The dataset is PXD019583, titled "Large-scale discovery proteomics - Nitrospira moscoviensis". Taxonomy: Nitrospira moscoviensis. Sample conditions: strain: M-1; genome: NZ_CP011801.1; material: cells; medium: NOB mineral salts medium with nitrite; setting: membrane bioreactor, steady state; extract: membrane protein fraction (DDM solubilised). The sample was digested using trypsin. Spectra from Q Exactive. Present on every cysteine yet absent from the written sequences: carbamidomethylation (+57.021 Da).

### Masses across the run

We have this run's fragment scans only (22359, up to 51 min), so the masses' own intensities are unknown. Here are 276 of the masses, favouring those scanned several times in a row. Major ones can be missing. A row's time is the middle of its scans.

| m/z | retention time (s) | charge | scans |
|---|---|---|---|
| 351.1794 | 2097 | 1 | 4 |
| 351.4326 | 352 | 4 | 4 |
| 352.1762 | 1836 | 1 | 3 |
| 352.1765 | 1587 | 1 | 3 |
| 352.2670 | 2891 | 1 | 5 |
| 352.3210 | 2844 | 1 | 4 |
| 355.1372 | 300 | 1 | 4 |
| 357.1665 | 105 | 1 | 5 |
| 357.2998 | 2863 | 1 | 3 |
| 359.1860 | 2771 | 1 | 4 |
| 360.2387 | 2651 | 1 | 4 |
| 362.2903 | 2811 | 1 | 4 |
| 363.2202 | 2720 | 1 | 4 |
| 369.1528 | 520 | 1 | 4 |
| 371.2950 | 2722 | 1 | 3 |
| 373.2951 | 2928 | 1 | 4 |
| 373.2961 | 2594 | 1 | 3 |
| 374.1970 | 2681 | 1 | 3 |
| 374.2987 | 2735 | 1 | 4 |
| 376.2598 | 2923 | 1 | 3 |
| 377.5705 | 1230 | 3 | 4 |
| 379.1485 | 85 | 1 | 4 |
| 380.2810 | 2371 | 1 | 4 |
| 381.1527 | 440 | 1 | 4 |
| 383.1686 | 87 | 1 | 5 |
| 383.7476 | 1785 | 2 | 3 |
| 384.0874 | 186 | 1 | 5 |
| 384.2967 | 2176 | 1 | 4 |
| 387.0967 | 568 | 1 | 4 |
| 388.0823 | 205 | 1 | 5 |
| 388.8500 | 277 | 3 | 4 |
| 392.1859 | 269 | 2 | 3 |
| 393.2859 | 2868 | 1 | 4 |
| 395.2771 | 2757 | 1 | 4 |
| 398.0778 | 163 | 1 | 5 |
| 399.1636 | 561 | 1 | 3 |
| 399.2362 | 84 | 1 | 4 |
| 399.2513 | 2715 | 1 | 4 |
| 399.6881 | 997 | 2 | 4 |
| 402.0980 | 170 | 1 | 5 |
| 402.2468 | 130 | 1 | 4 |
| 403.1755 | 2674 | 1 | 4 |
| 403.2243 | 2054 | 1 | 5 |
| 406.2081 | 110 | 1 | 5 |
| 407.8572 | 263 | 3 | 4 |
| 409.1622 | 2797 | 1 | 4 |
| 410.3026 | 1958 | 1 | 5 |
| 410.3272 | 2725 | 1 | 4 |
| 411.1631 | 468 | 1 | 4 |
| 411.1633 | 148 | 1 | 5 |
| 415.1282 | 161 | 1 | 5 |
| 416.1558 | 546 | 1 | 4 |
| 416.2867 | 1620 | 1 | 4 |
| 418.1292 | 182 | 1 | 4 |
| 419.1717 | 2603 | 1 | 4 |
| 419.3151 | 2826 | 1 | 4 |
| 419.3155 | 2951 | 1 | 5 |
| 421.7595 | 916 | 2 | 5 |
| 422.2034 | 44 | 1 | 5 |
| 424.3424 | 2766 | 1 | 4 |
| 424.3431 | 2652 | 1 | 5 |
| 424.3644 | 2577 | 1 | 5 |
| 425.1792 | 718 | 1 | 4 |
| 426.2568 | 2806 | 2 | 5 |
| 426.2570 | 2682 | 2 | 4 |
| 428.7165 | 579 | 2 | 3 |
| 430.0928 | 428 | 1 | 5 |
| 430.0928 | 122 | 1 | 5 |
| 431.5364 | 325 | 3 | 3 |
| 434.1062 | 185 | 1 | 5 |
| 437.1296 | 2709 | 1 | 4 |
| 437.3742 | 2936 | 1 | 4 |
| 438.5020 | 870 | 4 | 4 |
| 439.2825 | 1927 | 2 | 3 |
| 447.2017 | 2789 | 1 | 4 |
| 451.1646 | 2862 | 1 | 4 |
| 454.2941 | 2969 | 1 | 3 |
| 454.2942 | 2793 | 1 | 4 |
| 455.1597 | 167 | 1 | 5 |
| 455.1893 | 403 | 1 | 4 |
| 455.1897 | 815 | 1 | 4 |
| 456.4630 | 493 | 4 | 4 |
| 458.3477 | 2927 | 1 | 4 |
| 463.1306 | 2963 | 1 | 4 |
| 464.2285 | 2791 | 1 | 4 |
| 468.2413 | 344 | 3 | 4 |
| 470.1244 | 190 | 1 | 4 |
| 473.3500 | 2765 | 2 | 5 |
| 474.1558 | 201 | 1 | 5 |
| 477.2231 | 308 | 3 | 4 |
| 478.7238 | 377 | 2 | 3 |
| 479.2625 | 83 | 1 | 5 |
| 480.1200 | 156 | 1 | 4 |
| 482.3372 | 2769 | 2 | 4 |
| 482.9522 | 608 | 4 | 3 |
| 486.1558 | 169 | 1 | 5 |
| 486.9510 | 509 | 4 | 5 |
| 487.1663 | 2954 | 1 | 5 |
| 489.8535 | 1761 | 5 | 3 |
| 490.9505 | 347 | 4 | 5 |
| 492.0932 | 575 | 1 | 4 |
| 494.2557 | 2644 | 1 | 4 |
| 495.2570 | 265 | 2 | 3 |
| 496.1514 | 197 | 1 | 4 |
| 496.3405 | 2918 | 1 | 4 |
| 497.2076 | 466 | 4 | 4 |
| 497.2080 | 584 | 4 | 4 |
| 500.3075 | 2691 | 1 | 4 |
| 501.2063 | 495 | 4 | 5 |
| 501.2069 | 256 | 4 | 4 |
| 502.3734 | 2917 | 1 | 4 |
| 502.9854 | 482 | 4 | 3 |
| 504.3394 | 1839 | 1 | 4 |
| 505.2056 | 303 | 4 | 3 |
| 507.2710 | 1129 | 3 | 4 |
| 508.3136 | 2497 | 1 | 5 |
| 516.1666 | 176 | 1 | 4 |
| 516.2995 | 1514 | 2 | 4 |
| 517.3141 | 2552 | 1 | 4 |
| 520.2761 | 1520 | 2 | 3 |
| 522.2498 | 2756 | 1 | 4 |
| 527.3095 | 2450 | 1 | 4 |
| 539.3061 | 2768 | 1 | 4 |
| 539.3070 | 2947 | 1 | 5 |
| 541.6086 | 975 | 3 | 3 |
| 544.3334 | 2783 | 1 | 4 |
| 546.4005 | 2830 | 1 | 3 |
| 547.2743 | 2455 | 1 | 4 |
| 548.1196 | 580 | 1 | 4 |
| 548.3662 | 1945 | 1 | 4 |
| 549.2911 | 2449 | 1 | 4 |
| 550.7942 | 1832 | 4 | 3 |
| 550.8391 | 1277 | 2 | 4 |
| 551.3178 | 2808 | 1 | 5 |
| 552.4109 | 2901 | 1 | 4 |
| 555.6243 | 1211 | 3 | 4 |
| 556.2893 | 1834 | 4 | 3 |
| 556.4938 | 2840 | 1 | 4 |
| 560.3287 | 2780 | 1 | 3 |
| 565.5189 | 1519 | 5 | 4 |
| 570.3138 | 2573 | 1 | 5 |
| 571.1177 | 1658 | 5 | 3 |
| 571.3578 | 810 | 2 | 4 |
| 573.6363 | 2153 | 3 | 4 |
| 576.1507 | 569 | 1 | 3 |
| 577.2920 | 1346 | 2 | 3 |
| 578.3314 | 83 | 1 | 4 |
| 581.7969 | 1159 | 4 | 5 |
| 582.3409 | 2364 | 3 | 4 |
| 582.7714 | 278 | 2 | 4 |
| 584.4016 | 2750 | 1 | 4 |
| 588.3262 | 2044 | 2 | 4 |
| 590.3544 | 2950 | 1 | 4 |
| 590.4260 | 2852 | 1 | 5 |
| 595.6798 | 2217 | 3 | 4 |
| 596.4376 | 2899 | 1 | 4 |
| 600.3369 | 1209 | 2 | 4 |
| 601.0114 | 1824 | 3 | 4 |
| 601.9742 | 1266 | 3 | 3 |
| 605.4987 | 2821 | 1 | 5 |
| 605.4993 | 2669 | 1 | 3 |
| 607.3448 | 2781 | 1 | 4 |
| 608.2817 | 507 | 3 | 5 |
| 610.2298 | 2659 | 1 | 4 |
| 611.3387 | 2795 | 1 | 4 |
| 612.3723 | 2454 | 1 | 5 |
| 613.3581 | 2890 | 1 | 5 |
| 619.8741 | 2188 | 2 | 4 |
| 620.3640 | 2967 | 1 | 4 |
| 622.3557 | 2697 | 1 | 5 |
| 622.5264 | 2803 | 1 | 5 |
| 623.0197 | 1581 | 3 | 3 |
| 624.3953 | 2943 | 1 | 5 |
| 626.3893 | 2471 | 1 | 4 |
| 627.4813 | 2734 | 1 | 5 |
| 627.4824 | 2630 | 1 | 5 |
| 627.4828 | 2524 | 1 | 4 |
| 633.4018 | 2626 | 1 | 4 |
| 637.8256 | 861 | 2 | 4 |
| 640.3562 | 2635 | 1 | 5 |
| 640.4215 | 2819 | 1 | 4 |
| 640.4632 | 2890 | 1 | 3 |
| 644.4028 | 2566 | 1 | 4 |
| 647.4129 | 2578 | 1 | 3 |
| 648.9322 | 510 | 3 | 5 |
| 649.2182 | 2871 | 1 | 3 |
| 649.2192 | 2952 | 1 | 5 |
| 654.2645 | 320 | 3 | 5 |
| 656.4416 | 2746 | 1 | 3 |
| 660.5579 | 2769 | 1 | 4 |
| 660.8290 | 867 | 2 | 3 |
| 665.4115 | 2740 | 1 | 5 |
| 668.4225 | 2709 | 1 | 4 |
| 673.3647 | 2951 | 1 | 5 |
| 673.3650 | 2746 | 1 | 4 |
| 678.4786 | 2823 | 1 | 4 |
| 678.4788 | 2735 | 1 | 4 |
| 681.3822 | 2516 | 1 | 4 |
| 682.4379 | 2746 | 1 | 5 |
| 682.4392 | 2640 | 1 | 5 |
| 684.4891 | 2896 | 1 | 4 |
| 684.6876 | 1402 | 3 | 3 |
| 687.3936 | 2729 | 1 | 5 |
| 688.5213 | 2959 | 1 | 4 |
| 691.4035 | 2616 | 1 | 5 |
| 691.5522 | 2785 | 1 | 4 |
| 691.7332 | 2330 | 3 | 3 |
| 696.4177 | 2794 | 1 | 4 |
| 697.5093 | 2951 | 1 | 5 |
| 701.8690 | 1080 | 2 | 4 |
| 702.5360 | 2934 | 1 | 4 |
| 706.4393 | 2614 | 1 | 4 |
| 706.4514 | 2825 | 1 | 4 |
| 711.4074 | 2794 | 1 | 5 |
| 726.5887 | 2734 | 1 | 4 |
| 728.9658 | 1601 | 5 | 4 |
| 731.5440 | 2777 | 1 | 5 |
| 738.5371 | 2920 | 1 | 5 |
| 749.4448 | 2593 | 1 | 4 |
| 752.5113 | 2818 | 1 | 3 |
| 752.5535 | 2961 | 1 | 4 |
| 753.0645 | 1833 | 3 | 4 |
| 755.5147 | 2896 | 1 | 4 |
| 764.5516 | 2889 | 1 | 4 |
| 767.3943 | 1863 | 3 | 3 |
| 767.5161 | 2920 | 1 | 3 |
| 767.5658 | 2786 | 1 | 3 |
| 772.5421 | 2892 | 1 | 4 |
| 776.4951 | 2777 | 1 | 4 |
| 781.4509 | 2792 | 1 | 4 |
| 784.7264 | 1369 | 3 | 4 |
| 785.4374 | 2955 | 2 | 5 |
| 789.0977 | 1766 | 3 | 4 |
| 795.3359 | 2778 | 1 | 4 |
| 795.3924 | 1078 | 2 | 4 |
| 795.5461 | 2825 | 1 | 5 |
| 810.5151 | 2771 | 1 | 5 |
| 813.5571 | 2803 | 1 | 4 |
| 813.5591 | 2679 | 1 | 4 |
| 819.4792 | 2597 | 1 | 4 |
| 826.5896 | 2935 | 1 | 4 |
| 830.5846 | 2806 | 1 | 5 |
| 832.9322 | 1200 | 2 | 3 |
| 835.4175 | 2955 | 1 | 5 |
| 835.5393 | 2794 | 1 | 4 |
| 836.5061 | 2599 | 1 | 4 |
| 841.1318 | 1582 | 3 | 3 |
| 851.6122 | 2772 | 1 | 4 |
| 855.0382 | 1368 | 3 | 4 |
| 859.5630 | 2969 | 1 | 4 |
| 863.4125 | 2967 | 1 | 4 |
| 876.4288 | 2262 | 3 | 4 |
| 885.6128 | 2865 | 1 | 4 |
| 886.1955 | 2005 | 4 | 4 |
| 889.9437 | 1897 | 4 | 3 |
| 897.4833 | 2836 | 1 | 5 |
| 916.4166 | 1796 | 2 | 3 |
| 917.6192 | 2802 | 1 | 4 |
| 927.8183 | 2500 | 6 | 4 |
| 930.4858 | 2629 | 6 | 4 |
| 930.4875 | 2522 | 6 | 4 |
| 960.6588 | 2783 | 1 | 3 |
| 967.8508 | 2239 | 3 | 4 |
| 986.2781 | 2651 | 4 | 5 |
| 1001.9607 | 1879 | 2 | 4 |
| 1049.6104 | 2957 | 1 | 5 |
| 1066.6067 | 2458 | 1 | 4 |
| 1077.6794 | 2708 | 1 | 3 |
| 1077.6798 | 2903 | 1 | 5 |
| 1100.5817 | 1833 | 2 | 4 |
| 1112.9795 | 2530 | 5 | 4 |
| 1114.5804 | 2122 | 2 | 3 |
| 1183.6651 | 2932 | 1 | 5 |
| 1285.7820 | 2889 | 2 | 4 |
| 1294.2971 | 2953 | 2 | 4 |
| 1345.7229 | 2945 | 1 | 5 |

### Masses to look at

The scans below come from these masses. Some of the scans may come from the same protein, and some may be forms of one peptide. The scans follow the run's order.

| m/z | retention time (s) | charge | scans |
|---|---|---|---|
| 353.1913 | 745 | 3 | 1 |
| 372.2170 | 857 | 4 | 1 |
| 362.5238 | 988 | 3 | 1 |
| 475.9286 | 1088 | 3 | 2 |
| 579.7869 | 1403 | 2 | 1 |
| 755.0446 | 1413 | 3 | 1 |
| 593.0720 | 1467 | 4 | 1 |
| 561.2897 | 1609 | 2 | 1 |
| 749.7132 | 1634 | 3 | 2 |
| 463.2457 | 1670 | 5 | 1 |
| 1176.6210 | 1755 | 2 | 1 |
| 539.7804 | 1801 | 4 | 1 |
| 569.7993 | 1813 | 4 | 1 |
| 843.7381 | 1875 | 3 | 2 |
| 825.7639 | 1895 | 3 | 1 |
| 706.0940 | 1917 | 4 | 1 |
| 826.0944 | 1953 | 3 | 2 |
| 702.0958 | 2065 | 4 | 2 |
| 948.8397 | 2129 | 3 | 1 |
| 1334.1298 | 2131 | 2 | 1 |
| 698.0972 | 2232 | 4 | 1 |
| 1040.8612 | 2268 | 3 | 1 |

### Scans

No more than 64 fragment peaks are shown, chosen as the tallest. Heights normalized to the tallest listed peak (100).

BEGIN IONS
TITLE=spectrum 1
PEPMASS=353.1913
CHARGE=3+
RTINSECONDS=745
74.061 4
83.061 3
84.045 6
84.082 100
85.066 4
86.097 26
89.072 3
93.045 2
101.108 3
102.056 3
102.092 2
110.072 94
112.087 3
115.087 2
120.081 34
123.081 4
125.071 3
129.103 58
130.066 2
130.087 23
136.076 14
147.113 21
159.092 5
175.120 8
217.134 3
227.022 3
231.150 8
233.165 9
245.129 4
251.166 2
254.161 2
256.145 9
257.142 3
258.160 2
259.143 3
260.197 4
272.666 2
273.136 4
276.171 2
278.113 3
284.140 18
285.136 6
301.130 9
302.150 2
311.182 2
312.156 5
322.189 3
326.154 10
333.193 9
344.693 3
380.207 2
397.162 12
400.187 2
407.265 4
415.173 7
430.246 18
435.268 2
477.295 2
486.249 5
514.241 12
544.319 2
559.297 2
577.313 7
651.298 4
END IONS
Peak assignments:
74.06  y1^2+
84.08  immonium K-NH3
86.10  immonium L/I
101.11  immonium K
110.07  immonium H
120.08  immonium F
129.10  y1-H2O
130.09  y1-NH3
136.08  immonium Y
147.11  y1
257.14  int(HF-CO)
260.20  y2
272.67  y4^2+
273.14  a2
278.11  int(YN)
285.14  int(HF)
301.13  b2
326.15  b5^2+
397.16  b3-H2O
407.27  y3
415.17  b3
486.25  a4
514.24  b4
651.30  b5
Candidate peptides:
1) HYNVHFIK, very strong, 99%
Protein: Plastocyanin-like domain-containing protein (NITMOv2_3660, A0A0K2GHG0)

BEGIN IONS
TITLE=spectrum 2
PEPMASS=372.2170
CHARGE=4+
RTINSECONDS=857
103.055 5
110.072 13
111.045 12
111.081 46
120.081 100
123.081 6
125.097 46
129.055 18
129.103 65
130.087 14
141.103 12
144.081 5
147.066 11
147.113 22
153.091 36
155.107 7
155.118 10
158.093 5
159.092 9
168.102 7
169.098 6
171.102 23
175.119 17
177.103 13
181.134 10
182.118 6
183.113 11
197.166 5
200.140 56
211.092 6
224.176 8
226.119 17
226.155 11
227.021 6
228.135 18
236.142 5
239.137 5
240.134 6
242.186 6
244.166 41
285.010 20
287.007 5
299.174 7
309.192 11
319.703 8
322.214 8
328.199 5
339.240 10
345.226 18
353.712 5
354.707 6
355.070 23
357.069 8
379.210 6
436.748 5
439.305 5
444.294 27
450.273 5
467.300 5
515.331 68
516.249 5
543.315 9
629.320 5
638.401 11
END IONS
Peak assignments:
120.08  immonium F
129.10  y1-H2O
130.09  y1-NH3
147.11  y1
224.18  b2-H2O
226.12  int(PAG)
226.16  y2-H2O
242.19  b2
244.17  y2
299.17  b6-NH3^2+
322.21  b3-NH3
339.24  b3
436.75  y8^2+
439.31  a5
450.27  b5-NH3
467.30  b5
543.32  y5
Candidate peptides:
1) KLPAGFSNKGEIPK, very strong, 99%
Protein: Plastocyanin-like domain-containing protein (NITMOv2_3660, A0A0K2GHG0)

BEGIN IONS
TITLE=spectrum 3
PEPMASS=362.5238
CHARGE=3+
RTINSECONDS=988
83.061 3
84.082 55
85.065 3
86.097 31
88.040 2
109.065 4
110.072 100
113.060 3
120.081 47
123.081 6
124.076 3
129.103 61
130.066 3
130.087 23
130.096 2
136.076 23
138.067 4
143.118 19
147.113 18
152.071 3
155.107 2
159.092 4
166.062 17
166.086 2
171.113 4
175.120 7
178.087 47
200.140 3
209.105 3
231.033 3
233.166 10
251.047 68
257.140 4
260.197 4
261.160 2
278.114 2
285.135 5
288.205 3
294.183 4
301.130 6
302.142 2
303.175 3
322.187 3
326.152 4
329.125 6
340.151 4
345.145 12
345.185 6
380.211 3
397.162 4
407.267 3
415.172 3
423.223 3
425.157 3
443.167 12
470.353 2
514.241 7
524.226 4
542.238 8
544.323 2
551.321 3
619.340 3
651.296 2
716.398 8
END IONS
Compared with scan 1, the neutral mass is about 28.00 Da heavier. Recurring here: scan 1's y1, y2 and y3. Moved by the same mass, divided by the ion's charge: scan 1's b2 to 329.13, b3 to 443.17, b4 to 542.24, b5^2+ to 340.15.
Peak assignments:
84.08  immonium K-NH3
86.10  immonium L/I
110.07  immonium H
120.08  immonium F
129.10  y1-H2O
130.09  y1-NH3
136.08  immonium Y
138.07  a1
147.11  y1
166.06  b1
233.17  int(FI-CO)
257.14  int(HF-CO)
260.20  y2
261.16  int(FI)
278.11  int(YN)
285.14  int(HF)
301.13  a2
329.13  b2
340.15  b5^2+
407.27  y3
415.17  a3
425.16  b3-H2O
443.17  b3
514.24  a4
524.23  b4-H2O
542.24  b4
544.32  y4
Candidate peptides:
1) [+27.9949]-HYNVHFIK, strong, 85%
Protein: Plastocyanin-like domain-containing protein (NITMOv2_3660, A0A0K2GHG0)

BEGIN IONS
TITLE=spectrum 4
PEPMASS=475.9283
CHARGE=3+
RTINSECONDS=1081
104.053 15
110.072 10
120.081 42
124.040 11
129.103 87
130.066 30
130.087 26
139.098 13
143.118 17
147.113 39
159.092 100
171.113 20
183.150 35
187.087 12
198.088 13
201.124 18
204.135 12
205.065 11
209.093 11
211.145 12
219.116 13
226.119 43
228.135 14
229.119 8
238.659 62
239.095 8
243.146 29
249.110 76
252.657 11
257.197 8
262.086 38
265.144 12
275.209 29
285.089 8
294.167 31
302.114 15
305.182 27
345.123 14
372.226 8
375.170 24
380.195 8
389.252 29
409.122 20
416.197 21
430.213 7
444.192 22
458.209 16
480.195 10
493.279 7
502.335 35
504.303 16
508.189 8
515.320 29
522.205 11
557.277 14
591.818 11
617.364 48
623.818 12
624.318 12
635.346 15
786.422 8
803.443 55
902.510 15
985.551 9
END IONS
Peak assignments:
104.05  immonium M
110.07  immonium H
120.08  immonium F
129.10  y1-H2O
130.09  y1-NH3
147.11  y1
201.12  y4-NH3^2+
204.14  y2
252.66  b4^2+
294.17  b2
305.18  y3
504.30  b4
515.32  y5
635.35  b5
Candidate peptides:
1) RHPIMFEPLTGK, very strong, 99%
Protein: Plastocyanin-like domain-containing protein (NITMOv2_3660, A0A0K2GHG0)
Likely also present: LGGM[+15.9949]M[+15.9949]VWDLNKK, charge 3, m/z 475.24; its peaks: b2 171.11, b3 228.14, y2 275.21, b4 375.17, y3 389.25, y4 502.34, b5 522.21, y5 617.36, y6 803.44, y7 902.51

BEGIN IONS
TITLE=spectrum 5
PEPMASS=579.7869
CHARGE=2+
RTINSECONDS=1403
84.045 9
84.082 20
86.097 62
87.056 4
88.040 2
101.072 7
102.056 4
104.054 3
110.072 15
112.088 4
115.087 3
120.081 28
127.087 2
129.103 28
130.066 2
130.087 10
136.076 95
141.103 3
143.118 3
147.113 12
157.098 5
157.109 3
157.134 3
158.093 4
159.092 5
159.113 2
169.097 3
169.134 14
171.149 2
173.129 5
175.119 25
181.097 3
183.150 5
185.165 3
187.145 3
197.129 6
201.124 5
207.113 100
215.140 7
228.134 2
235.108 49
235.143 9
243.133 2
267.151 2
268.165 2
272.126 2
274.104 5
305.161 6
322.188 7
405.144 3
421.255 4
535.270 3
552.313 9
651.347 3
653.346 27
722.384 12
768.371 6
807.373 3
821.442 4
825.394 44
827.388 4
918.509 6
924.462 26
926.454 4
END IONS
Peak assignments:
88.04  immonium D
104.05  immonium M
112.09  immonium R-NH3
120.08  immonium F
129.10  int(VG-CO)
136.08  immonium Y
157.10  int(VG)
157.11  y1-H2O
158.09  y1-NH3
175.12  y1
207.11  a2
235.11  b2
272.13  int(VGD)
274.10  int(GDT)
305.16  y2-NH3
322.19  y2
405.14  int(GDTM)
421.26  y3
535.27  y4-NH3
653.35  y5
768.37  y6
825.39  y7
924.46  y8
Candidate peptides:
1) AYVGDTMVFR, very strong, 99%
Protein: Plastocyanin-like domain-containing protein (NITMOv2_3660, A0A0K2GHG0)

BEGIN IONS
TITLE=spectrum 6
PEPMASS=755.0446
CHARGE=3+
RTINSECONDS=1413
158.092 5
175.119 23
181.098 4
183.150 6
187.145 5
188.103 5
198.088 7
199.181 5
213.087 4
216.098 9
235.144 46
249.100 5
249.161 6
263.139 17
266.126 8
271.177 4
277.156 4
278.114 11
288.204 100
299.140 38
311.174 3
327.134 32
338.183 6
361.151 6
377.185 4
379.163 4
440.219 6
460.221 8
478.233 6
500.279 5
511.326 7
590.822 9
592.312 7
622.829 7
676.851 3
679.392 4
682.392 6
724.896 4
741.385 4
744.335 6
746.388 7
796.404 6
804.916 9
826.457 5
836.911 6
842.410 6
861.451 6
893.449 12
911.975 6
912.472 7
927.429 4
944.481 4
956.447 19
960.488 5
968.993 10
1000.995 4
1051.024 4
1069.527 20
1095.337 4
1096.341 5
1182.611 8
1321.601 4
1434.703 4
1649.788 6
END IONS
Peak assignments:
158.09  y1-NH3
175.12  y1
188.10  int(NT-CO)
198.09  int(NT-H2O)
213.09  int(PD)
216.10  int(NT)
235.14  a2
263.14  b2
271.18  y2-NH3
278.11  int(YN)
288.20  y2
361.15  int(YNT-H2O)
377.19  b3
379.16  int(YNT)
460.22  b4-H2O
478.23  b4
500.28  y4
590.82  y10-CH4SO^2+
622.83  y10^2+
682.39  y6-CH4SO
746.39  y6
804.92  y14-CH4SO^2+
836.91  y14^2+
861.45  y15-CH4SO^2+
893.45  y15^2+
968.99  y17-CH4SO^2+
1001.00  y17^2+
Candidate peptides:
1) VYNTIQQGDLRNDVM[+15.9949]PDLR, very strong, 99%
Protein: Plastocyanin-like domain-containing protein (NITMOv2_3660, A0A0K2GHG0)
Likely also present: YYILNSYTTTNR, charge 2, m/z 754.88; its peaks: b2 327.13, b3 440.22, y8 956.45, y9 1069.53, y10 1182.61

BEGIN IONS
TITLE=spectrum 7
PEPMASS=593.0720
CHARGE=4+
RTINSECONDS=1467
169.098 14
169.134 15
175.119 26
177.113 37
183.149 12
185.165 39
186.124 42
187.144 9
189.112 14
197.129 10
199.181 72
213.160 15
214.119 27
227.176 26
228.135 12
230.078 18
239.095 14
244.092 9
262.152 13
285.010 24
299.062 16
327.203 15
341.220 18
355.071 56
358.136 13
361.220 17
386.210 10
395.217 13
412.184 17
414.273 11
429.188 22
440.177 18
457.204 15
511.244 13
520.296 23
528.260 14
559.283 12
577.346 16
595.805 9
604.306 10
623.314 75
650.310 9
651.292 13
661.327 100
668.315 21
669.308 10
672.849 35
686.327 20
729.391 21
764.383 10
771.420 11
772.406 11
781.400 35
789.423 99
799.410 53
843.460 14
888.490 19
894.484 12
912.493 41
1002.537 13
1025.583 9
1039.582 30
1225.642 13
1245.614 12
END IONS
Peak assignments:
175.12  y1
185.17  int(LV-CO)
186.12  int(KG)
199.18  int(LI-CO)
213.16  int(LV)
214.12  int(NV)
227.18  int(LI)
228.14  int(VGA)
230.08  int(DN)
244.09  int(NE)
262.15  y2
341.22  int(LVGA)
358.14  int(GADN)
361.22  y3
386.21  y7-H2O^2+
395.22  y7^2+
429.19  b3
528.26  b4
559.28  y10^2+
604.31  y5
623.31  y12^2+
661.33  y6
668.32  b6-H2O
672.85  y13^2+
686.33  b6
729.39  y14^2+
771.42  y7-H2O
781.40  b7-H2O
789.42  y7
799.41  b7
888.49  y8
894.48  b8-H2O
912.49  b8
1002.54  y9
1025.58  b9
1039.58  y20^2+
1245.61  y12
Candidate peptides:
1) QYHVGTLILVGADNVKGNEVSR, very strong, 99%
Protein: Plastocyanin-like domain-containing protein (NITMOv2_3660, A0A0K2GHG0)

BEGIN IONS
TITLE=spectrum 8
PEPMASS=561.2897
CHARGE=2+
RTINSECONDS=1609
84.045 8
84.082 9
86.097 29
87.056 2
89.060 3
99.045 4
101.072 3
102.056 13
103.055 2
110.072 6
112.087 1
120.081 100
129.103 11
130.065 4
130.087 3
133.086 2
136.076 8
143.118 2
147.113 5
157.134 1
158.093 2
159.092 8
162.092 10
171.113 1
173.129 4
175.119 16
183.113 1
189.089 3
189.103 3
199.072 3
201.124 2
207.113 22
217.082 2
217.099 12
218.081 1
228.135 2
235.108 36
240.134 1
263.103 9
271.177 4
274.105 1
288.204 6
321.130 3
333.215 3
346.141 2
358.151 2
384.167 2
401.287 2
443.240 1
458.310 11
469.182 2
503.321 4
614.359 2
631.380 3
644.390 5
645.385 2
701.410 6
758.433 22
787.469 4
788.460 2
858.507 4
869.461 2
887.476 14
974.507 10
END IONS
Peak assignments:
84.05  immonium E-H2O
86.10  immonium L/I
102.06  immonium E
112.09  immonium R-NH3
120.08  immonium F
143.12  int(GI-CO)
158.09  y1-NH3
159.09  immonium W
171.11  int(GI)
175.12  y1
189.09  int(SE-CO)
199.07  int(SE-H2O)
207.11  a2
217.08  int(SE)
217.10  b2-H2O
235.11  b2
271.18  y2-NH3
274.11  int(SEG)
288.20  y2
346.14  b3-H2O
358.15  int(GGWG)
401.29  y3
458.31  y4
644.39  y5
701.41  y6
758.43  y7
869.46  y8-H2O
887.48  y8
974.51  y9
Candidate peptides:
1) FSEGGWGIIR, very strong, 99%
Protein: Plastocyanin-like domain-containing protein (NITMOv2_3660, A0A0K2GHG0)

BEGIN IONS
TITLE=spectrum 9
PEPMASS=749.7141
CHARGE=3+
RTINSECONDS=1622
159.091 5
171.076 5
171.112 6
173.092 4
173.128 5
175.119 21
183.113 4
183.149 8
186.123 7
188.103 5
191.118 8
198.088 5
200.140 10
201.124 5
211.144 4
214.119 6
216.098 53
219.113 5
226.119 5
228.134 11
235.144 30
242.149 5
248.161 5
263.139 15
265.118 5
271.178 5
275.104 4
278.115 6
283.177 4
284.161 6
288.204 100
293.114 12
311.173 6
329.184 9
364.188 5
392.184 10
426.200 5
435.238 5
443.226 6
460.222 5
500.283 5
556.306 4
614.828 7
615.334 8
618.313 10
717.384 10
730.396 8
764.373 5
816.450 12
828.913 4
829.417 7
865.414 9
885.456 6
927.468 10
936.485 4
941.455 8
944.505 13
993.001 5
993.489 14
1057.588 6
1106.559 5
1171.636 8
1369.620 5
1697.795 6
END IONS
Against scan 6, this peptide measures about 15.99 Da lighter. Recurring here: that scan's b2, y1, y2 and y4. Shifted by that mass, divided by the ion's charge: that scan's y6 to 730.40, y10^2+ to 614.83, y14^2+ to 828.91, y15^2+ to 885.46, y17^2+ to 993.00.
Peak assignments:
175.12  y1
188.10  int(NT-CO)
198.09  int(NT-H2O)
216.10  int(NT)
235.14  a2
242.15  int(IQ)
263.14  b2
271.18  y2-NH3
278.12  int(YN)
288.20  y2
311.17  int(NTI-H2O)
329.18  int(NTI)
460.22  b4-H2O
500.28  y4
614.83  y10^2+
615.33  y10^2+ isotope
730.40  y6
828.91  y14^2+
829.42  b7-H2O
865.41  b15-H2O^2+
885.46  y15^2+
927.47  y16-NH3^2+
941.46  y8-H2O
993.00  y17^2+
Candidate peptides:
1) VYNTIQQGDLRNDVMPDLR, strong, 90%
Protein: Plastocyanin-like domain-containing protein (NITMOv2_3660, A0A0K2GHG0)

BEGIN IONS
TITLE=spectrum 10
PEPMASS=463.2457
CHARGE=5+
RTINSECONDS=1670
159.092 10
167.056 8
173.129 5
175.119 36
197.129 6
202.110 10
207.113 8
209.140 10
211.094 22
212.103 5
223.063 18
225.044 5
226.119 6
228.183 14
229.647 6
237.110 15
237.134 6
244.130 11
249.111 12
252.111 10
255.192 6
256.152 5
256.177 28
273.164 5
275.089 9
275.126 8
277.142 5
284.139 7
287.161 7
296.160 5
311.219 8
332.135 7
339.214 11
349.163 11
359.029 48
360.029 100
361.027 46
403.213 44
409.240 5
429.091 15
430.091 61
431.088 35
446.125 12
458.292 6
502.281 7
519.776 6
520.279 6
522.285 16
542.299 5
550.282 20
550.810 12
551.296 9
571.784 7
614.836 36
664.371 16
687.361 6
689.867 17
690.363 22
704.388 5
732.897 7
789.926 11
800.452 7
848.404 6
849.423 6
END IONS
Peak assignments:
159.09  immonium W
175.12  y1
202.11  b3^2+
226.12  int(GAP)
228.18  a2
256.18  b2
273.16  y6^3+
339.21  b3-CH4SO
349.16  int(PNH)
403.21  b3
409.24  y6^2+
502.28  y7^2+
522.29  a4
542.30  y8-NH3^2+
550.28  b4
550.81  y8^2+
614.84  y10^2+
664.37  y11^2+
687.36  y5-NH3
704.39  y5
732.90  y12^2+
789.93  y13^2+
800.45  y6-NH3
848.40  b7
Candidate peptides:
1) RVM[+15.9949]FSPNHVGAPWLEMIRR, very strong, 99%
Protein: Plastocyanin-like domain-containing protein (NITMOv2_3660, A0A0K2GHG0)

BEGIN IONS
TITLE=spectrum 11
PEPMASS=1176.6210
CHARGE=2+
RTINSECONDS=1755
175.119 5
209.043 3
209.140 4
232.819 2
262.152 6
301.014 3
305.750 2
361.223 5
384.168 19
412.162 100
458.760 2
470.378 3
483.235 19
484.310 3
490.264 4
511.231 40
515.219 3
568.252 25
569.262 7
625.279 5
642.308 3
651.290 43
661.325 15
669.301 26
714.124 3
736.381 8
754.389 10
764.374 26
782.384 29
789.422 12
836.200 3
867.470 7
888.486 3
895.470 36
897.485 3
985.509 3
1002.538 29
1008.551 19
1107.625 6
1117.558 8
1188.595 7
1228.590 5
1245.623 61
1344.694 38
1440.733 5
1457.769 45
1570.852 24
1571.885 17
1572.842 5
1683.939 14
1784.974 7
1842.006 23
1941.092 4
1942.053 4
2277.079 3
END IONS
Compared with scan 7, this peptide measures about 17.03 Da lighter. The peaks in common include scan 7's y1, y2, y3, y6, y7, y8, y9 and y12. Shifted by that mass: scan 7's b3 to 412.16, b4 to 511.23, b6 to 669.30, b7 to 782.38, b8 to 895.47.
Peak assignments:
175.12  y1
262.15  y2
361.22  y3
384.17  a3
412.16  b3
483.24  a4
490.26  y4
511.23  b4
568.25  b5
651.29  b6-H2O
661.33  y6
669.30  b6
754.39  a7
764.37  b7-H2O
782.38  b7
789.42  y7
867.47  a8
888.49  y8
895.47  b8
985.51  y9-NH3
1002.54  y9
1008.55  b9
1107.63  b10
1117.56  y10
1188.60  y11
1228.59  y12-NH3
1245.62  y12
1344.69  y13
1440.73  y14-NH3
1457.77  y14
1570.85  y15
1683.94  y16
1784.97  y17
1842.01  y18
1941.09  y19
Candidate peptides:
1) [-17.0265]-QYHVGTLILVGADNVKGNEVSR, very strong, 99%
Protein: Plastocyanin-like domain-containing protein (NITMOv2_3660, A0A0K2GHG0)

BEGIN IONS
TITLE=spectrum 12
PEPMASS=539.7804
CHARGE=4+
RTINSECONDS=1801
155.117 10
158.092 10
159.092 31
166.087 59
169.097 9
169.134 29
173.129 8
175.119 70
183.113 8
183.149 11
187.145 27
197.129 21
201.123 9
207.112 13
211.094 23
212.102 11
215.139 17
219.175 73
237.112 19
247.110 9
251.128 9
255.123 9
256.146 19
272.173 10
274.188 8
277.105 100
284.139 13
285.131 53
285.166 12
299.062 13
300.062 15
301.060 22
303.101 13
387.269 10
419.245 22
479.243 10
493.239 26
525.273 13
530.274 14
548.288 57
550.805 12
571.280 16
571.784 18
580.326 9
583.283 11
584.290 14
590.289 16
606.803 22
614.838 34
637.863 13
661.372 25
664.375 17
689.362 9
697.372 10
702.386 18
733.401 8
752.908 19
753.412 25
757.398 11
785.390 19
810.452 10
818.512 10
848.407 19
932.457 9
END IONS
Relative to scan 10, this peptide measures about 156.10 Da lighter. Shared peaks include scan 10's b7 and y1. Moved by the same mass: that scan's y5 to 548.29 (y4 here).
Peak assignments:
158.09  y1-NH3
159.09  immonium W
175.12  y1
419.25  y3
493.24  b8^2+
530.27  y4-H2O
548.29  y4
571.28  b10^2+
571.78  b10^2+ isotope
606.80  b11^2+
661.37  y5
848.41  b7
Candidate peptides:
1) RVM[+15.9949]FSPNHVGAPWLEMIR, strong, 90%
Protein: Plastocyanin-like domain-containing protein (NITMOv2_3660, A0A0K2GHG0)

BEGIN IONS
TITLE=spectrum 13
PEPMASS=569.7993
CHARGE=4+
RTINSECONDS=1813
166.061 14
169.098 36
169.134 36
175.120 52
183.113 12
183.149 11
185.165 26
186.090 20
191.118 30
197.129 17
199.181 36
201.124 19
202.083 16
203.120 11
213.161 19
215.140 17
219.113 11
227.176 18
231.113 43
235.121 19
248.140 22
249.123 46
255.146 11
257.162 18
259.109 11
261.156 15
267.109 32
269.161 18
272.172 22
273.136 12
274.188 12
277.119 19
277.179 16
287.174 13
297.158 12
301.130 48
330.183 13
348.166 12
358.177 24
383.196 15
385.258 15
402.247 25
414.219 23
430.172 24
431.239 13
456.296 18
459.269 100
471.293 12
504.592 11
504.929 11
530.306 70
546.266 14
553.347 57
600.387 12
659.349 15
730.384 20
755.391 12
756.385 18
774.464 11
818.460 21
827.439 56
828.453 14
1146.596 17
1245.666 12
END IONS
Peak assignments:
249.12  a2
259.11  b2-H2O
261.16  y2
277.12  b2
358.18  b3-H2O
471.29  y4
504.59  y13^3+
504.93  y13^3+ isotope
756.39  y13^2+
774.46  y6
1146.60  y10
1245.67  y11
Candidate peptides:
1) EFVLIYHEVGDEAFRPLNK, strong, 90%
Protein: Plastocyanin-like domain-containing protein (NITMOv2_3660, A0A0K2GHG0)

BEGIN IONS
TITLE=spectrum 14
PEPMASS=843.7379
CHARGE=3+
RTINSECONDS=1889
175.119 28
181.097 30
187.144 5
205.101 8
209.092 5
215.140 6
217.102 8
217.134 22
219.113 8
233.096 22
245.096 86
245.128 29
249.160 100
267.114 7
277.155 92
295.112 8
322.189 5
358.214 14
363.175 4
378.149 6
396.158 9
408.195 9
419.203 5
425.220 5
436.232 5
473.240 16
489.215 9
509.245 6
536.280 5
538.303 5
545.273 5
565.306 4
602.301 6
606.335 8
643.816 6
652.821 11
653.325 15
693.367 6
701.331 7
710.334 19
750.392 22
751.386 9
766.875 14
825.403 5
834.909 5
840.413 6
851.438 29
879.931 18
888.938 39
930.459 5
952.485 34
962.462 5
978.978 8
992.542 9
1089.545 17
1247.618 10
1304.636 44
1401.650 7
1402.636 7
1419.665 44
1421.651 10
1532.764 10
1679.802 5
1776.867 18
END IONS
Peak assignments:
175.12  y1
205.10  int(MT-CO)
217.10  int(PM[+15.9949]-CO)
217.13  int(PF-CO)
233.10  int(MT)
245.10  int(PM[+15.9949])
245.13  int(PF)
249.16  a2
267.11  int(YM-CO)
277.16  b2
295.11  int(YM)
322.19  y2
358.21  int(PFL)
378.15  int(YMT-H2O)
396.16  int(YMT)
408.20  b3
419.20  y3-NH3
436.23  y3
473.24  int(PFLN[+0.9840])
489.22  int(PM[+15.9949]PF)
509.25  b4
545.27  y10^2+
602.30  int(PM[+15.9949]PFL)
606.34  y5
643.82  y13-H2O^2+
652.82  y13^2+
653.33  y13^2+ isotope
693.37  y6
701.33  y14-H2O^2+
710.33  y14^2+
750.39  y7
766.88  y15^2+
840.41  y16^2+
851.44  y8
879.93  y17-H2O^2+
888.94  y17^2+
930.46  y18-CH4SO^2+
952.49  y9
962.46  y18^2+
1089.55  y10
1247.62  y12
1304.64  y13
1401.65  y14-H2O
1402.64  y14-NH3
1419.67  y14
1532.76  y15
1679.80  y16
1776.87  y17
Candidate peptides:
1) LYMTPM[+15.9949]PFLN[+0.9840]GGTHTTGSGLNFR, very strong, 99%
Protein: Plastocyanin-like domain-containing protein (NITMOv2_3660, A0A0K2GHG0)

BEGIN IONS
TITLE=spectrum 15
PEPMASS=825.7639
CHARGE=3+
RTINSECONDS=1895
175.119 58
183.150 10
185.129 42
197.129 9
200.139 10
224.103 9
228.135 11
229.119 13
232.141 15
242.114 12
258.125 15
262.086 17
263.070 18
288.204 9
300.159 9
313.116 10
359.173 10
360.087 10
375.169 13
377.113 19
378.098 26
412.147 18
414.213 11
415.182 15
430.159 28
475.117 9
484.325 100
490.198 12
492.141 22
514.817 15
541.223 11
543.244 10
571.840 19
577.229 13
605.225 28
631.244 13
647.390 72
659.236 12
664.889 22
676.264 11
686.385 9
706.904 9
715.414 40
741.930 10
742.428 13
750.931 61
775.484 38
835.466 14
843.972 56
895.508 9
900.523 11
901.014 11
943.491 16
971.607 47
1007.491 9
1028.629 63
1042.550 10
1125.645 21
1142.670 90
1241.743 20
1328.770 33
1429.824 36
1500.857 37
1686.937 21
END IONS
Peak assignments:
175.12  y1
185.13  b2
197.13  int(PV)
200.14  int(NL-CO)
228.14  int(NL)
229.12  int(ID)
258.13  int(WA)
262.09  int(M[+15.9949]N)
263.07  int(DM[+15.9949])
288.20  y2
300.16  b3
359.17  int(WAT)
375.17  int(M[+15.9949]NL)
377.11  int(DM[+15.9949]N)
378.10  int(DDM[+15.9949])
414.21  int(NLW)
415.18  b4
484.33  y4
490.20  int(DM[+15.9949]NL)
492.14  int(DDM[+15.9949]N)
514.82  y9^2+
571.84  y10^2+
647.39  y5
659.24  b6-NH3
664.89  y12^2+
676.26  b6
706.90  y13-NH3^2+
715.41  y13^2+
741.93  y14-H2O^2+
742.43  y14-H2O^2+ isotope
750.93  y14^2+
775.48  y6
835.47  y15-NH3^2+
843.97  y15^2+
971.61  y8
1028.63  y9
1125.65  y10-NH3
1142.67  y10
1241.74  y11
1328.77  y12
1429.82  y13
1500.86  y14
1686.94  y15
Candidate peptides:
1) AIDDM[+15.9949]NLWATSVNGPVKYPVIR, very strong, 99%
Protein: Plastocyanin-like domain-containing protein (NITMOv2_3660, A0A0K2GHG0)

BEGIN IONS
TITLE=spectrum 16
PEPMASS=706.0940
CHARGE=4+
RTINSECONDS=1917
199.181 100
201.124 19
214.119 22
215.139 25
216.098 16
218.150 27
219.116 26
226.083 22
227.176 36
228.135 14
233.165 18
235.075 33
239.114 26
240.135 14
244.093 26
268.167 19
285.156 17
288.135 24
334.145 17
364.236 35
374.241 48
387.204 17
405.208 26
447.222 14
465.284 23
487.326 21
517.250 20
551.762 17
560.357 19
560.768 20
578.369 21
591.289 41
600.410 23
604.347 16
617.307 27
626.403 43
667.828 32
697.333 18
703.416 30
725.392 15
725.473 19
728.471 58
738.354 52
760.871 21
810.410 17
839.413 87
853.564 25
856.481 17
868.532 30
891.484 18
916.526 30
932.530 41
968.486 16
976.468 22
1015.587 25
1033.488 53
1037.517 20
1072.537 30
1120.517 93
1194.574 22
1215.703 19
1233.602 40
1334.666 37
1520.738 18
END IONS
Peak assignments:
199.18  a2
201.12  int(LS)
215.14  int(TL)
216.10  int(NE-CO)
226.08  int(NE-H2O)
227.18  b2
235.08  int(SM[+15.9949])
239.11  int(HT)
244.09  int(NE)
288.14  int(WT)
334.15  int(SM[+15.9949]V)
364.24  b3
387.20  y3-H2O
405.21  y3
465.28  b4
517.25  y8^2+
551.76  y9-H2O^2+
560.36  b5-H2O
560.77  y9^2+
578.37  b5
591.29  y4
617.31  y10^2+
667.83  y11^2+
725.39  b6
738.35  y5
760.87  y12^2+
810.41  y13^2+
839.41  y6
968.49  b8
976.47  y7
1033.49  y8
1037.52  b9-H2O
1120.52  y9
1233.60  y10
1334.67  y11
1520.74  y12
Candidate peptides:
1) LLHTLM[+15.9949]NESM[+15.9949]VWTLSGHTFWTER, very strong, 99%
Protein: Plastocyanin-like domain-containing protein (NITMOv2_3660, A0A0K2GHG0)

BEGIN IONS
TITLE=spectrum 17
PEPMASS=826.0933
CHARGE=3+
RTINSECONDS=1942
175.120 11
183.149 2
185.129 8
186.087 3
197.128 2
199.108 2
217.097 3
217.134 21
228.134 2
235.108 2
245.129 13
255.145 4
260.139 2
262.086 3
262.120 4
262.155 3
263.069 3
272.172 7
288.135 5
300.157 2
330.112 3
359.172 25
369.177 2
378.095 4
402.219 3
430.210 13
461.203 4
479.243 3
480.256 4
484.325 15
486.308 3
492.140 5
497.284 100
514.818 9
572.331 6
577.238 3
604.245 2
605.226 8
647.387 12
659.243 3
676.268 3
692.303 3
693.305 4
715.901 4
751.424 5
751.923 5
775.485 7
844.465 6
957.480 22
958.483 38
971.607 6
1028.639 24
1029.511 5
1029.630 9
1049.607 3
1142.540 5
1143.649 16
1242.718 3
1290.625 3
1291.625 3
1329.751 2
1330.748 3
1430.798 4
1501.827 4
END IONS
Compared with scan 15, this peptide measures about 0.99 Da heavier. Shared peaks include that scan's b6, y1, y4, y5, y6, y8, y9 and y9^2+. Moved by the same mass, divided by the ion's charge: scan 15's y10 to 1143.65, y10^2+ to 572.33, y11 to 1242.72, y12 to 1329.75, y13 to 1430.80.
Peak assignments:
175.12  y1
185.13  b2
300.16  b3
359.17  int(WAT)
369.18  int(VN[+0.9840]GP)
378.10  int(DDM[+15.9949])
484.33  y4
486.31  y8^2+
492.14  int(DDM[+15.9949]N)
514.82  y9^2+
572.33  y10^2+
647.39  y5
659.24  b6-NH3
676.27  b6
715.90  y13^2+
751.42  y14^2+
751.92  y14^2+ isotope
775.49  y6
844.47  y15^2+
971.61  y8
1028.64  y9
1143.65  y10
1242.72  y11
1329.75  y12
1330.75  y12 isotope
1430.80  y13
1501.83  y14
Candidate peptides:
1) AIDDM[+15.9949]NLWATSVN[+0.9840]GPVKYPVIR, very strong, 99%
Protein: Plastocyanin-like domain-containing protein (NITMOv2_3660, A0A0K2GHG0)

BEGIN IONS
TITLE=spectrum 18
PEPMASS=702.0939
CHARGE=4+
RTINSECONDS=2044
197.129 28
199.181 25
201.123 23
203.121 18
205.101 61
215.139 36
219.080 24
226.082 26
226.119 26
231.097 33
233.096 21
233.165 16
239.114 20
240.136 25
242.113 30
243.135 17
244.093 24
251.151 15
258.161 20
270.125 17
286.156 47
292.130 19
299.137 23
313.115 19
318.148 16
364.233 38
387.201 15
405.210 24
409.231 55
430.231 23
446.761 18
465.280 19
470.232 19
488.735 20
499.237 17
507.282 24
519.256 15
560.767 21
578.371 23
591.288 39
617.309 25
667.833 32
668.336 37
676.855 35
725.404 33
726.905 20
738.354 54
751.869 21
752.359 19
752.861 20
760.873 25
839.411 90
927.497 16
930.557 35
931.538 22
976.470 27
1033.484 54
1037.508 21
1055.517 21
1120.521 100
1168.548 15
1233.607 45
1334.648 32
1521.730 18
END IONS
Against scan 16, this peptide measures about 16.00 Da lighter. Shared peaks include scan 16's y8, y9, y9^2+, y10, y10^2+, y11, y11^2+ and y12^2+.
Peak assignments:
197.13  int(TL-H2O)
199.18  a2
201.12  int(LS)
215.14  int(TL)
219.08  int(SM)
226.08  int(NE-H2O)
231.10  int(TE)
239.11  int(HT)
244.09  int(NE)
251.15  int(LH)
286.16  y2-H2O
318.15  int(SMV)
364.23  b3
387.20  y3-H2O
405.21  y3
465.28  b4
488.74  y7^2+
499.24  int(HTLM[+15.9949])
519.26  b9-H2O^2+
560.77  y9^2+
578.37  b5
591.29  y4
617.31  y10^2+
667.83  y11^2+
668.34  y11^2+ isotope
725.40  b6
738.35  y5
751.87  y12-H2O^2+
752.36  y12-NH3^2+
752.86  y12-NH3^2+ isotope
760.87  y12^2+
839.41  y6
976.47  y7
1033.48  y8
1037.51  b9-H2O
1055.52  b9
1120.52  y9
1168.55  b10-H2O
1233.61  y10
1334.65  y11
Candidate peptides:
1) LLHTLM[+15.9949]NESMVWTLSGHTFWTER, very strong, 99%
Protein: Plastocyanin-like domain-containing protein (NITMOv2_3660, A0A0K2GHG0)

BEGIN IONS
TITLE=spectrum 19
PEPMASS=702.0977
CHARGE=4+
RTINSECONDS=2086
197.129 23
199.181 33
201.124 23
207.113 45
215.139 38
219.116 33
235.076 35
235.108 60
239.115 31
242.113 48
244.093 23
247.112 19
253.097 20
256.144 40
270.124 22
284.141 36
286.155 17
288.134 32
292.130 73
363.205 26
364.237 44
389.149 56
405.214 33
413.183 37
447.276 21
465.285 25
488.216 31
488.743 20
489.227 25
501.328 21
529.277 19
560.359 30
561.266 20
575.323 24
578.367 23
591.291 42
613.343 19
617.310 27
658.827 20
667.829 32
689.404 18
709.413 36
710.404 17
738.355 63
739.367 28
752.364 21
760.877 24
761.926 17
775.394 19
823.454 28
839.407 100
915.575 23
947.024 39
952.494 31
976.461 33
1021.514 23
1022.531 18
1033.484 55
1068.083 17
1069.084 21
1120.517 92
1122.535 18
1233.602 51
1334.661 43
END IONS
The same precursor as scan 18. A modification may sit on another residue here, which would move the fragments between the two sites. Recurring here: scan 18's y7^2+, y8, y9, y10, y10^2+, y11, y11^2+ and y12^2+.
Peak assignments:
197.13  int(TL-H2O)
199.18  a2
201.12  int(LS)
215.14  int(TL)
219.12  int(M[+15.9949]V-CO)
235.08  int(SM[+15.9949])
239.12  int(HT)
244.09  int(NE)
247.11  int(M[+15.9949]V)
270.12  int(WT-H2O)
286.16  y2-H2O
288.13  int(WT)
364.24  b3
405.21  y3
447.28  b4-H2O
465.29  b4
488.22  int(LMNE)
488.74  y7^2+
560.36  b5-H2O
578.37  b5
591.29  y4
617.31  y10^2+
658.83  y11-H2O^2+
667.83  y11^2+
709.41  b6
738.36  y5
752.36  y12-NH3^2+
760.88  y12^2+
823.45  b7
839.41  y6
952.49  b8
976.46  y7
1021.51  b9-H2O
1033.48  y8
1120.52  y9
1233.60  y10
1334.66  y11
Candidate peptides:
1) LLHTLMNESM[+15.9949]VWTLSGHTFWTER, very strong, 99%
Protein: Plastocyanin-like domain-containing protein (NITMOv2_3660, A0A0K2GHG0)

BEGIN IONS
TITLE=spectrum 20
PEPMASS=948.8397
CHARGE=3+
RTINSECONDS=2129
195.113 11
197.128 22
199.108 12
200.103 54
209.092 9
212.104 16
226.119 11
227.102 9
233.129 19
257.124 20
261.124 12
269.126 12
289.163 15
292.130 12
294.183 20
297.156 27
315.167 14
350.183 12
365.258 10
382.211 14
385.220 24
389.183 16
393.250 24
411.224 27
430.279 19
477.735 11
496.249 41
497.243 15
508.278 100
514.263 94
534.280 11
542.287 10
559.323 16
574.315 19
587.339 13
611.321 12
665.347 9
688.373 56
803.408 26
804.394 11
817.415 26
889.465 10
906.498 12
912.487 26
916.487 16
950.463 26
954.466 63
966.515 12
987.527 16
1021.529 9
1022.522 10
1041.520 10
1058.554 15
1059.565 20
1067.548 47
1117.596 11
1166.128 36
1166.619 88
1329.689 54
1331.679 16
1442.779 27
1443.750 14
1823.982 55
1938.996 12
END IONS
Peak assignments:
195.11  int(PP)
197.13  int(PV)
199.11  int(EP-CO)
200.10  b2
209.09  int(EP-H2O)
212.10  int(PN)
227.10  int(EP)
257.12  b3
269.13  int(PNG)
294.18  int(PPV)
297.16  b6-H2O^2+
315.17  int(GKE)
382.21  int(PNGL)
385.22  b4
393.25  int(PPVV)
411.22  int(PVVD)
430.28  y4
477.74  y8^2+
496.25  b5-H2O
497.24  b5-NH3
508.28  int(PPVVD)
514.26  b5
534.28  y9^2+
542.29  y5-NH3
559.32  y5
611.32  b6
665.35  y11^2+
688.37  y6
817.42  y7
889.47  b17^2+
906.50  b9
912.49  y16^2+
954.47  y8
1021.53  b10
1067.55  y9
1117.60  y20^2+
1166.13  y21^2+
1166.62  y10
1329.69  y11
1442.78  y12
1823.98  y16
1939.00  y17
Candidate peptides:
1) AQGKEPPVVDPNGLIYVLHEEEAAIR, very strong, 99%
Protein: Plastocyanin-like domain-containing protein (NITMOv2_3660, A0A0K2GHG0)

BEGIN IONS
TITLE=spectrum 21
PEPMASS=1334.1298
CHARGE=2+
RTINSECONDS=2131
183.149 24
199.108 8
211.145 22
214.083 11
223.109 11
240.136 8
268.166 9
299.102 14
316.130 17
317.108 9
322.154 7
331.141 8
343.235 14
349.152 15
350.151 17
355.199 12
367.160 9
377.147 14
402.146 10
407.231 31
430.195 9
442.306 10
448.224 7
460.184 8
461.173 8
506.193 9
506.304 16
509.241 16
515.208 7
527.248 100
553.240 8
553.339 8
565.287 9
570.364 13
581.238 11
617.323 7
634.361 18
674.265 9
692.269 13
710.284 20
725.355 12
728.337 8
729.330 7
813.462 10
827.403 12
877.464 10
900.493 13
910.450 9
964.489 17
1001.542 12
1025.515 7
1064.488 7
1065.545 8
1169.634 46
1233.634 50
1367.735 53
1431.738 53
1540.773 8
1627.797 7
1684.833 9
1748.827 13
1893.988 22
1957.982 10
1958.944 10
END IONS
Peak assignments:
214.08  b3-H2O
268.17  int(PLG)
317.11  int(GSGD)
331.14  int(SGW)
343.24  y3-CH4SO
355.20  int(PLGS)
377.15  b4-H2O
407.23  y3
442.31  y4-CH4SO
506.30  y4
527.25  int(PLGSGD)
553.24  a5
570.36  y5-CH4SO
581.24  b5
634.36  y5
692.27  b6-H2O
710.28  b6
813.46  y7-CH4SO
877.46  y7
900.49  y8-CH4SO
964.49  y8
1001.54  y9-CH4SO
1065.55  y9
1169.63  y11-CH4SO
1233.63  y11
1367.74  y13-CH4SO
1431.74  y13
1893.99  y19-CH4SO
1957.98  y19
Candidate peptides:
1) GSSYWEPLGSGDPTPATSGWQVM[+15.9949]IK, strong, 90%
Protein: Plastocyanin-like domain-containing protein (NITMOv2_3660, A0A0K2GHG0)

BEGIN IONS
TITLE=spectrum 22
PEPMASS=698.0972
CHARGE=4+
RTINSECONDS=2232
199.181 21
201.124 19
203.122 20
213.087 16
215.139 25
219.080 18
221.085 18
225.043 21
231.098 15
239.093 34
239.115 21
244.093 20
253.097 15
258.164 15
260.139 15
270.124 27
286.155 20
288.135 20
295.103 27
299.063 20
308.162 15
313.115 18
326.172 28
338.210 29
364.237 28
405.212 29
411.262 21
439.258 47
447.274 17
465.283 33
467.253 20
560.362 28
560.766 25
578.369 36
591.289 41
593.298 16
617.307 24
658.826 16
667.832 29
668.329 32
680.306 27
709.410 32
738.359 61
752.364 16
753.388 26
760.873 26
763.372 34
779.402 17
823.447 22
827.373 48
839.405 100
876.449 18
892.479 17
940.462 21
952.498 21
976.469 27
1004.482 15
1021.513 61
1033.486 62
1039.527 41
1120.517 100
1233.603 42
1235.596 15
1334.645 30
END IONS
Against scan 18, this peptide measures about 15.99 Da lighter. Shared peaks include scan 18's y8, y9, y9^2+, y10, y10^2+, y11, y11^2+ and y12^2+. Moved by the same mass: that scan's b6 to 709.41, b9 to 1039.53.
Peak assignments:
199.18  a2
201.12  int(LS)
213.09  int(TE-H2O)
215.14  int(TL)
219.08  int(SM)
231.10  int(TE)
239.12  int(HT)
244.09  int(NE)
260.14  int(WT-CO)
270.12  int(WT-H2O)
286.16  y2-H2O
288.14  int(WT)
364.24  b3
405.21  y3
447.27  b4-H2O
465.28  b4
560.36  b5-H2O
560.77  y9^2+
578.37  b5
591.29  y4
617.31  y10^2+
658.83  y11-H2O^2+
667.83  y11^2+
668.33  y11^2+ isotope
709.41  b6
738.36  y5
752.36  y12-NH3^2+
760.87  y12^2+
823.45  b7
839.41  y6
952.50  b8
976.47  y7
1021.51  b9-H2O
1033.49  y8
1039.53  b9
1120.52  y9
1233.60  y10
1334.65  y11
Candidate peptides:
1) LLHTLMNESMVWTLSGHTFWTER, very strong, 99%
Protein: Plastocyanin-like domain-containing protein (NITMOv2_3660, A0A0K2GHG0)

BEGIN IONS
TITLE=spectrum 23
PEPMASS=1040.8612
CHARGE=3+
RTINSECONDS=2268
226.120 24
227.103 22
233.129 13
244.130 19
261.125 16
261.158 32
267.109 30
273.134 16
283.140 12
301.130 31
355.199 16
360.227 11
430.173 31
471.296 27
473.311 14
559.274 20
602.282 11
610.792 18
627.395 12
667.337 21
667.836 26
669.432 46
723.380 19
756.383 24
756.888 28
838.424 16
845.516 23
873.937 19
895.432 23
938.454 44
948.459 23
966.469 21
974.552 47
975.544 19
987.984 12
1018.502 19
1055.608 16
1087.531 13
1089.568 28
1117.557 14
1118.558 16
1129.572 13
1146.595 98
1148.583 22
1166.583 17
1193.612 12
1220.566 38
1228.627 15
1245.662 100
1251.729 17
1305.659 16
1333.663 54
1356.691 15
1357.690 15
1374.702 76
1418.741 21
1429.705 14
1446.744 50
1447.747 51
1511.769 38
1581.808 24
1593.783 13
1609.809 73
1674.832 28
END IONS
Compared with scan 13, the neutral mass is about 844.39 Da heavier. Shared peaks include that scan's y2, y4, y10, y11 and y13^2+.
Peak assignments:
244.13  y2-NH3
261.16  y2
267.11  int(HE)
273.13  int(YH-CO)
301.13  int(YH)
430.17  int(YHE)
471.30  y4
473.31  int(FVLI)
602.28  b11-NH3^2+
610.79  b11^2+
627.40  y5
667.34  b12^2+
667.84  b12^2+ isotope
756.38  y13^2+
756.89  y13^2+ isotope
845.52  y7
873.94  b15^2+
938.45  b16^2+
974.55  y8
987.98  b17^2+
1089.57  y9
1129.57  y10-NH3
1146.60  y10
1220.57  b11
1228.63  y11-NH3
1245.66  y11
1305.66  a12
1333.66  b12
1356.69  y12-H2O
1357.69  y12-NH3
1374.70  y12
1418.74  a13
1429.71  b13-NH3
1446.74  b13
1447.75  b13 isotope
1511.77  y13
1581.81  a14
1609.81  b14
1674.83  y14
Candidate peptides:
1) NGTGPDFREFVLIYHEVGDEAFRPLNK, very strong, 99%
Protein: Plastocyanin-like domain-containing protein (NITMOv2_3660, A0A0K2GHG0)

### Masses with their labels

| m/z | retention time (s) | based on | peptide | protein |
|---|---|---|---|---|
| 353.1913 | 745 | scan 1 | HYNVHFIK | Plastocyanin-like domain-containing protein (A0A0K2GHG0) |
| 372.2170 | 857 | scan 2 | KLPAGFSNKGEIPK | Plastocyanin-like domain-containing protein (A0A0K2GHG0) |
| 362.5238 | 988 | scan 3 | [+27.9949]-HYNVHFIK | Plastocyanin-like domain-containing protein (A0A0K2GHG0) |
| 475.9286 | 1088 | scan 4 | RHPIMFEPLTGK | Plastocyanin-like domain-containing protein (A0A0K2GHG0) |
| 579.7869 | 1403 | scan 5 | AYVGDTMVFR | Plastocyanin-like domain-containing protein (A0A0K2GHG0) |
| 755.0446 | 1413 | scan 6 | VYNTIQQGDLRNDVM[+15.9949]PDLR | Plastocyanin-like domain-containing protein (A0A0K2GHG0) |
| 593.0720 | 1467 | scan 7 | QYHVGTLILVGADNVKGNEVSR | Plastocyanin-like domain-containing protein (A0A0K2GHG0) |
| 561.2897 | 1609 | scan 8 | FSEGGWGIIR | Plastocyanin-like domain-containing protein (A0A0K2GHG0) |
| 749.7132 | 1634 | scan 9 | VYNTIQQGDLRNDVMPDLR | Plastocyanin-like domain-containing protein (A0A0K2GHG0) |
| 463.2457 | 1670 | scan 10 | RVM[+15.9949]FSPNHVGAPWLEMIRR | Plastocyanin-like domain-containing protein (A0A0K2GHG0) |
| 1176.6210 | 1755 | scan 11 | [-17.0265]-QYHVGTLILVGADNVKGNEVSR | Plastocyanin-like domain-containing protein (A0A0K2GHG0) |
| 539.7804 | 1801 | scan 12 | RVM[+15.9949]FSPNHVGAPWLEMIR | Plastocyanin-like domain-containing protein (A0A0K2GHG0) |
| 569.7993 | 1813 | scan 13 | EFVLIYHEVGDEAFRPLNK | Plastocyanin-like domain-containing protein (A0A0K2GHG0) |
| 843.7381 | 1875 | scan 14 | LYMTPM[+15.9949]PFLN[+0.9840]GGTHTTGSGLNFR | Plastocyanin-like domain-containing protein (A0A0K2GHG0) |
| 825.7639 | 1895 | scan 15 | AIDDM[+15.9949]NLWATSVNGPVKYPVIR | Plastocyanin-like domain-containing protein (A0A0K2GHG0) |
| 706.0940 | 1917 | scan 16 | LLHTLM[+15.9949]NESM[+15.9949]VWTLSGHTFWTER | Plastocyanin-like domain-containing protein (A0A0K2GHG0) |
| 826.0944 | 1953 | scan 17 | AIDDM[+15.9949]NLWATSVN[+0.9840]GPVKYPVIR | Plastocyanin-like domain-containing protein (A0A0K2GHG0) |
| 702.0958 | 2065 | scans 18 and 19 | LLHTLMNESM[+15.9949]VWTLSGHTFWTER | Plastocyanin-like domain-containing protein (A0A0K2GHG0) |
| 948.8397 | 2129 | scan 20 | AQGKEPPVVDPNGLIYVLHEEEAAIR | Plastocyanin-like domain-containing protein (A0A0K2GHG0) |
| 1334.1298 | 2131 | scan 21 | GSSYWEPLGSGDPTPATSGWQVM[+15.9949]IK | Plastocyanin-like domain-containing protein (A0A0K2GHG0) |
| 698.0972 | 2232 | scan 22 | LLHTLMNESMVWTLSGHTFWTER | Plastocyanin-like domain-containing protein (A0A0K2GHG0) |
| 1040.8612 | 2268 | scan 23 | NGTGPDFREFVLIYHEVGDEAFRPLNK | Plastocyanin-like domain-containing protein (A0A0K2GHG0) |

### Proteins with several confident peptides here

- Scans 1, 2, 3, 4, 5, 6, 7, 8, 9, 10, 11, 12, 13, 14, 15, 16, 17, 18, 19, 20, 21, 22 and 23: 16 peptides of Plastocyanin-like domain-containing protein (NITMOv2_3660, A0A0K2GHG0). These scans cover residues 304-355, 456-477, 532-550, 661-672, 685-703, 733-740, 748-773, 880-901, 1050-1072, 1105-1137, 1183-1192 and 1203-1216 of its 1614 residues.